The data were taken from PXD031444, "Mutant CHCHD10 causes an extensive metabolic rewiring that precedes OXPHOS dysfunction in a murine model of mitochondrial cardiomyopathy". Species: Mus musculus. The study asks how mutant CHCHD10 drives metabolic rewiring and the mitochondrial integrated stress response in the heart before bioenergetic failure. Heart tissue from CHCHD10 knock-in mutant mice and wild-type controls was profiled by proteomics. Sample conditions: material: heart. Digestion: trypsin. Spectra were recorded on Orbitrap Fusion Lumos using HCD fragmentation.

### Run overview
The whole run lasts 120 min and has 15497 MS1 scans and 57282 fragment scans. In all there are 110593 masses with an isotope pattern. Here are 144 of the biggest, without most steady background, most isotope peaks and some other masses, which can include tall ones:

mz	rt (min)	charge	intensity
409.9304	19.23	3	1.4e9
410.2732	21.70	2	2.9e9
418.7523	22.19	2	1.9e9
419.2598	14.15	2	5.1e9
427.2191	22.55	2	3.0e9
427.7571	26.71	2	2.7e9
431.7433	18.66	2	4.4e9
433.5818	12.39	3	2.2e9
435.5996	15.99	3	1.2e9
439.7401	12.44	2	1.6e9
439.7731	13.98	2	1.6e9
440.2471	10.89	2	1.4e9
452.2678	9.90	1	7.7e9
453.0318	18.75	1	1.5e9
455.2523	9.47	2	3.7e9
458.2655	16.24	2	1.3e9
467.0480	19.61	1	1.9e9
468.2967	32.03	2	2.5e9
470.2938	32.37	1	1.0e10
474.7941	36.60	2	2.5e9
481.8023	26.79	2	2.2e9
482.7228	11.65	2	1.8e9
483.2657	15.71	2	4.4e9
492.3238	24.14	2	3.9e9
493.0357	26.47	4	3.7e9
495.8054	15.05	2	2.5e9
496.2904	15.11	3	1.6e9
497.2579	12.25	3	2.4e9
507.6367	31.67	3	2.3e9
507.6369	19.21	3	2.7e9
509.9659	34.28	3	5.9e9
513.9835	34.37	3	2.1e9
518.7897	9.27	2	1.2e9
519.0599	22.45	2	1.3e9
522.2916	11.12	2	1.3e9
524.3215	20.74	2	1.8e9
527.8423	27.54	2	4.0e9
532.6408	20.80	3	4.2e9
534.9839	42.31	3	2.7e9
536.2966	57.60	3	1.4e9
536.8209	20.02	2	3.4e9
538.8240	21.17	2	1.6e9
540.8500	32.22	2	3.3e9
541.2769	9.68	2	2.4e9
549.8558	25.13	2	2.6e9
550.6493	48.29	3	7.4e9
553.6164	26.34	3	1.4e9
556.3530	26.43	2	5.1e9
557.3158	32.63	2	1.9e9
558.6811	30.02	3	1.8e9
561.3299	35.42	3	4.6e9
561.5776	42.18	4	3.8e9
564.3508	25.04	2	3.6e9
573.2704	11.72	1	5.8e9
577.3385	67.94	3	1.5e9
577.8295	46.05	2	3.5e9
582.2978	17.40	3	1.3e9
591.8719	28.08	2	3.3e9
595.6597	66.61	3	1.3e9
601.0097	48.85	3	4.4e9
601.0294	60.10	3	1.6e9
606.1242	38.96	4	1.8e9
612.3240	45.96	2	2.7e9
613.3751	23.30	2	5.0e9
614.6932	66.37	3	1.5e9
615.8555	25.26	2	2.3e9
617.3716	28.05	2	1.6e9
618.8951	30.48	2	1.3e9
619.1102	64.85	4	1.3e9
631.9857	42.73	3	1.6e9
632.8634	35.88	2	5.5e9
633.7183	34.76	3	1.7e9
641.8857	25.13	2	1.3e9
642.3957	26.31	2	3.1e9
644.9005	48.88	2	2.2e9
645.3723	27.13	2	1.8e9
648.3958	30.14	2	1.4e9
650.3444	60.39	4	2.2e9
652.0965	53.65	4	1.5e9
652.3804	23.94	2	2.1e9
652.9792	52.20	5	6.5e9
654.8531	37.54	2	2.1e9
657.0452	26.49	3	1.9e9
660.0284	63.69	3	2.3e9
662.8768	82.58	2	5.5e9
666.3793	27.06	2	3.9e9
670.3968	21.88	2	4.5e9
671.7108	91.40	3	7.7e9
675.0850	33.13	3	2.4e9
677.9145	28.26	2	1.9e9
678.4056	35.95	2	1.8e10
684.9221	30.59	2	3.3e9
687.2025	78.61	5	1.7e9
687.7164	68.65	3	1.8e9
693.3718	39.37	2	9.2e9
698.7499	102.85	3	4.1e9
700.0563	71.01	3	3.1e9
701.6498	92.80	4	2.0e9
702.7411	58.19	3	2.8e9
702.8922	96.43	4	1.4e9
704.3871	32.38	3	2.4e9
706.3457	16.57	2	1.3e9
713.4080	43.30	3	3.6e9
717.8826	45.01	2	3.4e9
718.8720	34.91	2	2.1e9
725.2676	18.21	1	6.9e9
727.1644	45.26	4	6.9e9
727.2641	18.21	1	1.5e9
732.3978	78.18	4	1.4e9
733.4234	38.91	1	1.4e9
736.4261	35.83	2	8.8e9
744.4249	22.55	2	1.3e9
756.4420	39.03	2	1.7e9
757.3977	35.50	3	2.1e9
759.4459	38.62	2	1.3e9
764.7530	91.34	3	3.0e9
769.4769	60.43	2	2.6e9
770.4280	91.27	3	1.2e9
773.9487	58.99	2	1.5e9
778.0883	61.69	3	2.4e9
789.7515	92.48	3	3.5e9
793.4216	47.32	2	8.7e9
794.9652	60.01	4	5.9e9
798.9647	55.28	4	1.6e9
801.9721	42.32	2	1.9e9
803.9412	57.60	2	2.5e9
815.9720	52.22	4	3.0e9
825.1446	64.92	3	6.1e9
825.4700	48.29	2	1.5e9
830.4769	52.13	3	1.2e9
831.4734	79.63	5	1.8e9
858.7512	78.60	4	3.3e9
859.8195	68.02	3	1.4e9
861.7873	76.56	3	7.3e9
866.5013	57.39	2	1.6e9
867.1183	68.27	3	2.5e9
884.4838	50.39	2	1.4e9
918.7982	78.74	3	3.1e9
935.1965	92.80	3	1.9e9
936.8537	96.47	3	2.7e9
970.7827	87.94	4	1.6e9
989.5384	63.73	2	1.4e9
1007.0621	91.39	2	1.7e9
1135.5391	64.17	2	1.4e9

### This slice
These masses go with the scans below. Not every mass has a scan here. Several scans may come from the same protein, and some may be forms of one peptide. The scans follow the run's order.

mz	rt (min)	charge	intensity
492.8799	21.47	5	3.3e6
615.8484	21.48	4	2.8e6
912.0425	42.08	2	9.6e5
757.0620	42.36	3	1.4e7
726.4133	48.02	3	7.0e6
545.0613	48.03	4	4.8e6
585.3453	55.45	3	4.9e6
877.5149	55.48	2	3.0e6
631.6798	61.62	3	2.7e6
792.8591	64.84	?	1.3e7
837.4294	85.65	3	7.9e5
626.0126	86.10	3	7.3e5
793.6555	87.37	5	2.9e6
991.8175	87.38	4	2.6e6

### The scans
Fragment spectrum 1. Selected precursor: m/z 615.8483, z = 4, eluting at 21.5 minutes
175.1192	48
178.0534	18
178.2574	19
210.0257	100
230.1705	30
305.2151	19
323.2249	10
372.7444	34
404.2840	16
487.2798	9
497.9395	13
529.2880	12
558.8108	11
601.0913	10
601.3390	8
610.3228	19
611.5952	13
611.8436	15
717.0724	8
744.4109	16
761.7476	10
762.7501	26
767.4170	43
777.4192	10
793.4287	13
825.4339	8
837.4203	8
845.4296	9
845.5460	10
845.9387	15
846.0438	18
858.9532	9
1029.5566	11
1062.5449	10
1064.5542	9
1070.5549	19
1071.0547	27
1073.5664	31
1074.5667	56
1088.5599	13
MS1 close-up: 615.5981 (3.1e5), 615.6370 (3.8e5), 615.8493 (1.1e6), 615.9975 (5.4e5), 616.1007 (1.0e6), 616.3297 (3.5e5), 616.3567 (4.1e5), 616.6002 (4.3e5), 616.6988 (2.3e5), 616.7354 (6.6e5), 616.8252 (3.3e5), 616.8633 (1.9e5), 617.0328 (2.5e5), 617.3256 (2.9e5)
Peptide: (tmtpro)-VYEEK(tmtpro)TENDK(tmtpro)HR
Estimated confidence: 99%
From: Mitochondrial transcription rescue factor 1 (Mtres1, Q9CQF4)
Peaks accounted for:
y1	175.1192
tag ion	305.2151
y3 2+	372.7444
b1	404.2840
y5 2+	487.2798
parent-NH3 4+	611.5952
parent-NH3 4+ iso1	611.8436
b10 3+	717.0724
b7 2+	744.4109
b4	825.4339
b9 2+	858.9532

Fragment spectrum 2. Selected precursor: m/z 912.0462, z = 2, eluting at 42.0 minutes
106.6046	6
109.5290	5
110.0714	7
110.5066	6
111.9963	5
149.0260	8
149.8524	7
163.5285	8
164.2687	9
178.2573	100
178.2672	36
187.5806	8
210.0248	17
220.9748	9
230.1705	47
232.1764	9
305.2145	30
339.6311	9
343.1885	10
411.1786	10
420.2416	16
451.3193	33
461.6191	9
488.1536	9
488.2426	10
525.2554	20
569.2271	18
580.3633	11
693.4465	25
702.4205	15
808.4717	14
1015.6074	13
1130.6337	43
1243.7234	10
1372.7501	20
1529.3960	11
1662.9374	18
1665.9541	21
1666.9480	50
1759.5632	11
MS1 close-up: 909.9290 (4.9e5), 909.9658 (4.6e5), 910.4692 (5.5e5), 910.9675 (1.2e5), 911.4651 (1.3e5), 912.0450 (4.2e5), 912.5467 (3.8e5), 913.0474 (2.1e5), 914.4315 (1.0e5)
Peptide: (tmtpro)-DYK(tmtpro)DLEK(tmtpro)
Estimated confidence: 98%
From: Mitochondrial transcription rescue factor 1 (Mtres1, Q9CQF4)
Peaks accounted for:
tag ion	305.2145
b1	420.2416
y1	451.3193
y2	580.3633
y3	693.4465
y6 2+	702.4205
y4	808.4717
b3	1015.6074
b4	1130.6337
b5	1243.7234
b6	1372.7501

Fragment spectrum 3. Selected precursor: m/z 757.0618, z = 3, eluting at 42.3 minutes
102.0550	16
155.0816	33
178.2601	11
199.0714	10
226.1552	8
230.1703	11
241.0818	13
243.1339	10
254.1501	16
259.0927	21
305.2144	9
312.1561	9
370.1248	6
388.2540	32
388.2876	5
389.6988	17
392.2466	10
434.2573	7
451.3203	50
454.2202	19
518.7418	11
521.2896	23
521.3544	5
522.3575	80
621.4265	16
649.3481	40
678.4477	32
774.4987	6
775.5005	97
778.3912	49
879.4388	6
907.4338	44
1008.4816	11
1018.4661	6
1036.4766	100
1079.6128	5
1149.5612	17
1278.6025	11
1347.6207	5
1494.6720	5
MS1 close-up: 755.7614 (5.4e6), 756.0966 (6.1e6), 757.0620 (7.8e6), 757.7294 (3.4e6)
Peptide: (tmtpro)-SEQEEELESEPGVAK(tmtpro)
Estimated confidence: 99%
From: Mitochondrial transcription rescue factor 1 (Mtres1, Q9CQF4)
Peaks accounted for:
immonium E	102.0550
int PG	155.0816
int EE-H2O	241.0818
int EL	243.1339
int PGV	254.1501
int EE	259.0927
tag ion	305.2144
y5 2+	388.2540
b1	392.2466
y1	451.3203
b2	521.2896
y2	522.3575
y3	621.4265
b3	649.3481
y4	678.4477
y5	775.5005
b4	778.3912
a5	879.4388
b5	907.4338
a6	1008.4816
b6-H2O	1018.4661
b6	1036.4766
b7	1149.5612
b8	1278.6025
b9-H2O	1347.6207
b10	1494.6720

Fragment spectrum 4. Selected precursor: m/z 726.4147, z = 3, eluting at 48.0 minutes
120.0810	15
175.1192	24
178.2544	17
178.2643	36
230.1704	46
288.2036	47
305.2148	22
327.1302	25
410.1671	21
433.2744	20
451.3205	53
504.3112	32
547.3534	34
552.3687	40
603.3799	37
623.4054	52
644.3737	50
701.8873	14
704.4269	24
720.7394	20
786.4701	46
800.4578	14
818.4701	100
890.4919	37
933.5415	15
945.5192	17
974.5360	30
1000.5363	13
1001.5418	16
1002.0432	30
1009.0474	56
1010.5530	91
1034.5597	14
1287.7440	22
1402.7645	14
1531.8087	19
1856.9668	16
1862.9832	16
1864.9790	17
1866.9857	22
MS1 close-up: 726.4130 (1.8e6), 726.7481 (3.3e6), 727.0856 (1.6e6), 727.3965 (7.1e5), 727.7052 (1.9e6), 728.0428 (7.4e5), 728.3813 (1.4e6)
Peptide: NK(tmtpro)VEDAFYK(tmtpro)GELR
Estimated confidence: 99%
From: Mitochondrial transcription rescue factor 1 (Mtres1, Q9CQF4)
Peaks accounted for:
immonium F	120.0810
y1	175.1192
y2	288.2036
tag ion	305.2148
b2	547.3534
y8 2+	644.3737
y9 2+	701.8873
parent-NH3 3+	720.7394
b5	890.4919
b11 2+	945.5192
y8	1287.7440
y9	1402.7645
y10	1531.8087

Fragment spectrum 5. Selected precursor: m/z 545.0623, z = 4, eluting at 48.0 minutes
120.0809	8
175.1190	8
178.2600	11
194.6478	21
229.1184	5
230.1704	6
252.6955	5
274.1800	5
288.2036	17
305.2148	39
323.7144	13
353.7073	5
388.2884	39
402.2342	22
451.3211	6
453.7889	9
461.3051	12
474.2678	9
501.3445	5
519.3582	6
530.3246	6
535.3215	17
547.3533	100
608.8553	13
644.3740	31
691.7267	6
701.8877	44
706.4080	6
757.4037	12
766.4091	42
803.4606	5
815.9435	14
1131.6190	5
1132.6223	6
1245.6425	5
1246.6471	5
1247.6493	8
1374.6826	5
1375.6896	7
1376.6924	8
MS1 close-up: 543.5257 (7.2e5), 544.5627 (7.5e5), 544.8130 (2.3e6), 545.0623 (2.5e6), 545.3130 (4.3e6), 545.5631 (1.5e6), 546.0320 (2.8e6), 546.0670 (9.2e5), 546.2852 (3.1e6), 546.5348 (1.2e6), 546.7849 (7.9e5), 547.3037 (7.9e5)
The same neutral mass as scan 4, at another charge and at about the same time. Shared peaks include scan 4's b2, y1, y2, y8 2+ and y9 2+.
Peptide: NK(tmtpro)VEDAFYK(tmtpro)GELR
Estimated confidence: 99%
From: Mitochondrial transcription rescue factor 1 (Mtres1, Q9CQF4)
Peaks accounted for:
immonium F	120.0809
y1	175.1190
int VE	229.1184
b2 2+	274.1800
y2	288.2036
tag ion	305.2148
b3 2+	323.7144
y5 2+	453.7889
y4	474.2678
a2	519.3582
b2-NH3	530.3246
y6 2+	535.3215
b2	547.3533
y7 2+	608.8553
y8 2+	644.3740
y9 2+	701.8877
y10-H2O 2+	757.4037
y10 2+	766.4091
y11 2+	815.9435

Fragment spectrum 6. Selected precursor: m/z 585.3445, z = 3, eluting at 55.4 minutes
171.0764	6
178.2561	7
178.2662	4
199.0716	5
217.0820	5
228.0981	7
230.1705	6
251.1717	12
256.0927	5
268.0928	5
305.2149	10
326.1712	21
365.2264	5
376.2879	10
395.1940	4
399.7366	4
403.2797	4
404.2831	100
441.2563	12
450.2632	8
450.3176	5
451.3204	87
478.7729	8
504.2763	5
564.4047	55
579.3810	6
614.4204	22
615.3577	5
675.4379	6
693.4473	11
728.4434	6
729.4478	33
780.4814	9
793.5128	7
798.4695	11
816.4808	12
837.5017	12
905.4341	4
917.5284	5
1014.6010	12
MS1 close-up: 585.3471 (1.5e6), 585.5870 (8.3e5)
Peptide: (tmtpro)-VPLDSTGSELK(tmtpro)
Estimated confidence: 99%
From: Ubiquitin domain-containing protein UBFD1 (Ubfd1, Q78JW9)
Peaks accounted for:
int SE-H2O	199.0716
int SE	217.0820
tag ion	305.2149
int PLD	326.1712
a1	376.2879
b1	404.2831
y1	451.3204
y2	564.4047
b3	614.4204
y3-H2O	675.4379
y3	693.4473
b4	729.4478
y4	780.4814
b5-H2O	798.4695
b5	816.4808
y5	837.5017
b6	917.5284

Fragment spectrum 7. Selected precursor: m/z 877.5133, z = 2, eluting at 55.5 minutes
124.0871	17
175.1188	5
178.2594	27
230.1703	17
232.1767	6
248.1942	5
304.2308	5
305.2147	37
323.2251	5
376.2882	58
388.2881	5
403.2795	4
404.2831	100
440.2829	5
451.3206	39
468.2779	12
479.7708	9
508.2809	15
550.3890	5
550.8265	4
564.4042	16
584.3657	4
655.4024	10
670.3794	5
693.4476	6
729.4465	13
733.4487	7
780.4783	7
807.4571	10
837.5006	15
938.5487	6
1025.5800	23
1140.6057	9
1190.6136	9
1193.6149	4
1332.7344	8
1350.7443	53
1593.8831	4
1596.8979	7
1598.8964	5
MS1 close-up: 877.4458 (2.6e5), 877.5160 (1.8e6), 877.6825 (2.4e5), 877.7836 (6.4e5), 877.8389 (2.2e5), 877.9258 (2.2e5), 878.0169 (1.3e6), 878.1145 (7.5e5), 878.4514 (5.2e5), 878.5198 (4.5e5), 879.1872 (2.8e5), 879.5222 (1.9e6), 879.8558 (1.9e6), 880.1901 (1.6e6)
The same neutral mass as scan 6, in a different charge state and at about the same time. The peaks in common include that scan's b1, b4, y1, y2, y3, y4 and y5.
Peptide: (tmtpro)-VPLDSTGSELK(tmtpro)
Estimated confidence: 99%
From: Ubiquitin domain-containing protein UBFD1 (Ubfd1, Q78JW9)
Peaks accounted for:
tag ion	305.2147
a1	376.2882
b1	404.2831
y1	451.3206
y2	564.4042
y3	693.4476
b4	729.4465
y4	780.4783
y5	837.5006
y6	938.5487
y7	1025.5800
y8	1140.6057
b9	1190.6136
y10-H2O	1332.7344
y10	1350.7443

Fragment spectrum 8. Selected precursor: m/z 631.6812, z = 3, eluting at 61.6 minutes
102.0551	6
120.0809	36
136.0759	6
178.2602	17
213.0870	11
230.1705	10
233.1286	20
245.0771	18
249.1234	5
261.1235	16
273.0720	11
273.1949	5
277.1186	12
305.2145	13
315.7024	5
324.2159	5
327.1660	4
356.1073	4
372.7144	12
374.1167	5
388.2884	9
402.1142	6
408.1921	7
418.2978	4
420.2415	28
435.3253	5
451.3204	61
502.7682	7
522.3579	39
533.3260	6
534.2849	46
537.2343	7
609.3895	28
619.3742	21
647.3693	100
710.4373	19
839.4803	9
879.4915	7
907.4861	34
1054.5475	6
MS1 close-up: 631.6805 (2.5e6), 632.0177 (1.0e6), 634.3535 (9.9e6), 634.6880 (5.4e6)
Peptide: (tmtpro)-N(deam)NIPYFETSAK(tmtpro)
Estimated confidence: 98%
From: Ras-related protein Rab-7a (Rab7a, P51150)
Peaks accounted for:
immonium E	102.0551
immonium F	120.0809
immonium Y	136.0759
int PY-CO	233.1286
int FE-CO	249.1234
int PY	261.1235
int FE	277.1186
tag ion	305.2145
int PYF	408.1921
b1	420.2415
y1	451.3204
y2	522.3579
b2	534.2849
int PYFE	537.2343
y3	609.3895
a3	619.3742
b3	647.3693
y4	710.4373
y5	839.4803
a5	879.4915
b5	907.4861
b6	1054.5475

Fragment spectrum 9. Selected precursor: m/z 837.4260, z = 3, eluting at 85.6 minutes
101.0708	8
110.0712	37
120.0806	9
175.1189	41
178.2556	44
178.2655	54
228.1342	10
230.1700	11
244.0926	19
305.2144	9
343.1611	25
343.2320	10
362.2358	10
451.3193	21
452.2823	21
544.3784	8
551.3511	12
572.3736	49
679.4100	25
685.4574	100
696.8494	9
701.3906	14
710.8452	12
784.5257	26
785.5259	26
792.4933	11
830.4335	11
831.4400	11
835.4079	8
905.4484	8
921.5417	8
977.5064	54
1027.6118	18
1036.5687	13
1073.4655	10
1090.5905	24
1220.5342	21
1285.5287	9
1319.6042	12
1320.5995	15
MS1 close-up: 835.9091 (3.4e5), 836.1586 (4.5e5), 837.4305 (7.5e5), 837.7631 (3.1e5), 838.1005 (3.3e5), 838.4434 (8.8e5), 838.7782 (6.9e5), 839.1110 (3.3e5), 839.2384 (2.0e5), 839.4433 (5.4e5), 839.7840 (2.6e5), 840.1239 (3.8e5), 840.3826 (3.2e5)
Peptide: (tmtpro)-FVQLEDC(cam)SHIFEVQALDR
Estimated confidence: 99%
From: NFX1-type zinc finger-containing protein 1 (Znfx1, Q8R151)
Peaks accounted for:
immonium Q	101.0708
immonium H	110.0712
immonium F	120.0806
y1	175.1189
tag ion	305.2144
b1	452.2823
b2	551.3511
b3	679.4100
y6	701.3906
b9 2+	710.8452
b4	792.4933
y7	830.4335
y7 iso1	831.4400
b12 2+	905.4484
b5	921.5417
y8	977.5064
b6	1036.5687
y9	1090.5905

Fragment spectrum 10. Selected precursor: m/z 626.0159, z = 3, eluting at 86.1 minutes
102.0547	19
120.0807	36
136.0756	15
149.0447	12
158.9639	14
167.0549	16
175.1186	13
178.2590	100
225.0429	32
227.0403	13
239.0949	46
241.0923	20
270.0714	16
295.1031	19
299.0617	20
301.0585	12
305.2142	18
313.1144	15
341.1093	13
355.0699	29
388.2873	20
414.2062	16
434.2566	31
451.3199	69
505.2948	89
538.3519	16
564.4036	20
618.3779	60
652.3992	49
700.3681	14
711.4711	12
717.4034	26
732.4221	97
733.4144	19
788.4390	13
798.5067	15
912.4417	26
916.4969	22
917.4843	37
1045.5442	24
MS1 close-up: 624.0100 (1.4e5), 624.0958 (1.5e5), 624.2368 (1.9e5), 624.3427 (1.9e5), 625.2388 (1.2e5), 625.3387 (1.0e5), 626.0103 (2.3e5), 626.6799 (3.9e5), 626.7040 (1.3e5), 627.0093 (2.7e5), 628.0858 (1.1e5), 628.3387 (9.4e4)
Peptide: (tmtpro)-EAINVEQAFQT(-h2o)IAR
Estimated confidence: 85%
Other possibilities: another sequence or form (confidence 15%)
From: Ras-related protein Rab-7a (Rab7a, P51150)
Peaks accounted for:
immonium E	102.0547
immonium F	120.0807
y1	175.1186
tag ion	305.2142
b1	434.2566
b2	505.2948
b3	618.3779
y6-NH3	700.3681
y6	717.4034
b4	732.4221
y7	788.4390
y8	916.4969
y9	1045.5442

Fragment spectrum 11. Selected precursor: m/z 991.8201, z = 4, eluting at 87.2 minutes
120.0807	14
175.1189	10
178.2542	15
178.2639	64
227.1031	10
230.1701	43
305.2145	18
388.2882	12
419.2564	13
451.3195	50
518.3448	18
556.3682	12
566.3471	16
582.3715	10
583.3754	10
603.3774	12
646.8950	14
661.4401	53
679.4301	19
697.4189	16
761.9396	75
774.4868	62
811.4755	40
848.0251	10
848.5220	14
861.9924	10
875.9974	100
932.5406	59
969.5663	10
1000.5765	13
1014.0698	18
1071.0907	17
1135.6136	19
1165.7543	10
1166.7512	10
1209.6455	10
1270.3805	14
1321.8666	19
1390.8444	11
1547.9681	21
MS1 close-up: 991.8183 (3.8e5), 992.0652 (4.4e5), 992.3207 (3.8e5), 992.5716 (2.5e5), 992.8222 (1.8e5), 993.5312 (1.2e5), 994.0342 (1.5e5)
Peptide: (tmtpro)-NALK(tmtpro)QETEVELYNEFPEPIK(tmtpro)LDK(tmtpro)
Estimated confidence: 99%
From: Ras-related protein Rab-7a (Rab7a, P51150)
Peaks accounted for:
immonium F	120.0807
int PE	227.1031
tag ion	305.2145
b1	419.2564
y1	451.3195
b4 2+	518.3448
y4 2+	556.3682
y2	566.3471
b5 2+	582.3715
b3	603.3774
b6 2+	646.8950
y6 2+	661.4401
y3	679.4301
b7 2+	697.4189
b8 2+	761.9396
y8 2+	774.4868
b9 2+	811.4755
y9 2+	848.0251
y9 2+ iso1	848.5220
b10 2+	875.9974
b11 2+	932.5406
y11 2+	969.5663
b12 2+	1014.0698
b13 2+	1071.0907
b14 2+	1135.6136
y6	1321.8666
y8	1547.9681

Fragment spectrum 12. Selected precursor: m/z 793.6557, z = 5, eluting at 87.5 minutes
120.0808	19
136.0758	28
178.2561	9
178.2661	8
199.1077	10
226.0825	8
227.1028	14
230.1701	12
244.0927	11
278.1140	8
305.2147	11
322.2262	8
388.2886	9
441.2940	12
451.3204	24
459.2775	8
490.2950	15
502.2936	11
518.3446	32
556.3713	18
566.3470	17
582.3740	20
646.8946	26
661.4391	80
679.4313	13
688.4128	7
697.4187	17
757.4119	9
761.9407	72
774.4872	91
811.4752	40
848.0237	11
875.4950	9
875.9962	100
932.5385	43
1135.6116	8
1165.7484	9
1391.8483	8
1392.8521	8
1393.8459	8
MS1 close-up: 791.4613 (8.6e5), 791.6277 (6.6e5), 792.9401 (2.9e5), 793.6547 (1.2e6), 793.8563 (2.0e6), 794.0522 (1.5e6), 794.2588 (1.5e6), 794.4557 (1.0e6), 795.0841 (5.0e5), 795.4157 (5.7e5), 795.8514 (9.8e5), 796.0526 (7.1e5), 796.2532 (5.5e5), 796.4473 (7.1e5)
Same neutral mass as scan 11, in a different charge state and at about the same time. Recurring here: that scan's b14 2+, y1, y2, y3, y4 2+, y6 2+, y8 2+ and y9 2+.
Peptide: (tmtpro)-NALK(tmtpro)QETEVELYNEFPEPIK(tmtpro)LDK(tmtpro)
Estimated confidence: 99%
From: Ras-related protein Rab-7a (Rab7a, P51150)
Peaks accounted for:
immonium F	120.0808
immonium Y	136.0758
int PE-CO	199.1077
int NE-H2O	226.0825
int PE	227.1028
int NE	244.0927
int YN	278.1140
tag ion	305.2147
y6 3+	441.2940
y1	451.3204
b2	490.2950
b4 2+	518.3446
y4 2+	556.3713
y2	566.3470
b5 2+	582.3740
b6 2+	646.8946
y6 2+	661.4391
y3	679.4313
b7-H2O 2+	688.4128
b7 2+	697.4187
b8 2+	761.9407
y8 2+	774.4872
b9 2+	811.4752
y9 2+	848.0237
b10 2+	875.9962
b11 2+	932.5385
b14 2+	1135.6116

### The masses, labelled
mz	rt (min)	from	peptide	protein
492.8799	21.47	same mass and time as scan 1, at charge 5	(tmtpro)-VYEEK(tmtpro)TENDK(tmtpro)HR	Mtres1
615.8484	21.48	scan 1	(tmtpro)-VYEEK(tmtpro)TENDK(tmtpro)HR	Mtres1
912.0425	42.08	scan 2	(tmtpro)-DYK(tmtpro)DLEK(tmtpro)	Mtres1
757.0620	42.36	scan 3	(tmtpro)-SEQEEELESEPGVAK(tmtpro)	Mtres1
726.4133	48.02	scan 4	NK(tmtpro)VEDAFYK(tmtpro)GELR	Mtres1
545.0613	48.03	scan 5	NK(tmtpro)VEDAFYK(tmtpro)GELR	Mtres1
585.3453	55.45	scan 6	(tmtpro)-VPLDSTGSELK(tmtpro)	Ubfd1
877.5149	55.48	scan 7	(tmtpro)-VPLDSTGSELK(tmtpro)	Ubfd1
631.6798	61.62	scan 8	(tmtpro)-N(deam)NIPYFETSAK(tmtpro)	Rab7a
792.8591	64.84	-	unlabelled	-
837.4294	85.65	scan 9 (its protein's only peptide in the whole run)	(tmtpro)-FVQLEDC(cam)SHIFEVQALDR	Znfx1 (rests on one peptide)
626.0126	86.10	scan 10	(tmtpro)-EAINVEQAFQT(-h2o)IAR	Rab7a
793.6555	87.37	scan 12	(tmtpro)-NALK(tmtpro)QETEVELYNEFPEPIK(tmtpro)LDK(tmtpro)	Rab7a
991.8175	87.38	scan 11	(tmtpro)-NALK(tmtpro)QETEVELYNEFPEPIK(tmtpro)LDK(tmtpro)	Rab7a

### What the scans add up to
- Scans 1, 2, 3, 4 and 5: 4 peptides of Mitochondrial transcription rescue factor 1 (Mtres1, Q9CQF4). These scans cover residues 116-137, 157-169 and 211-222 of its 240 residues.
- Scans 8, 10, 11 and 12: 3 peptides of Ras-related protein Rab-7a (Rab7a, P51150). These scans cover residues 147-194 of its 207 residues.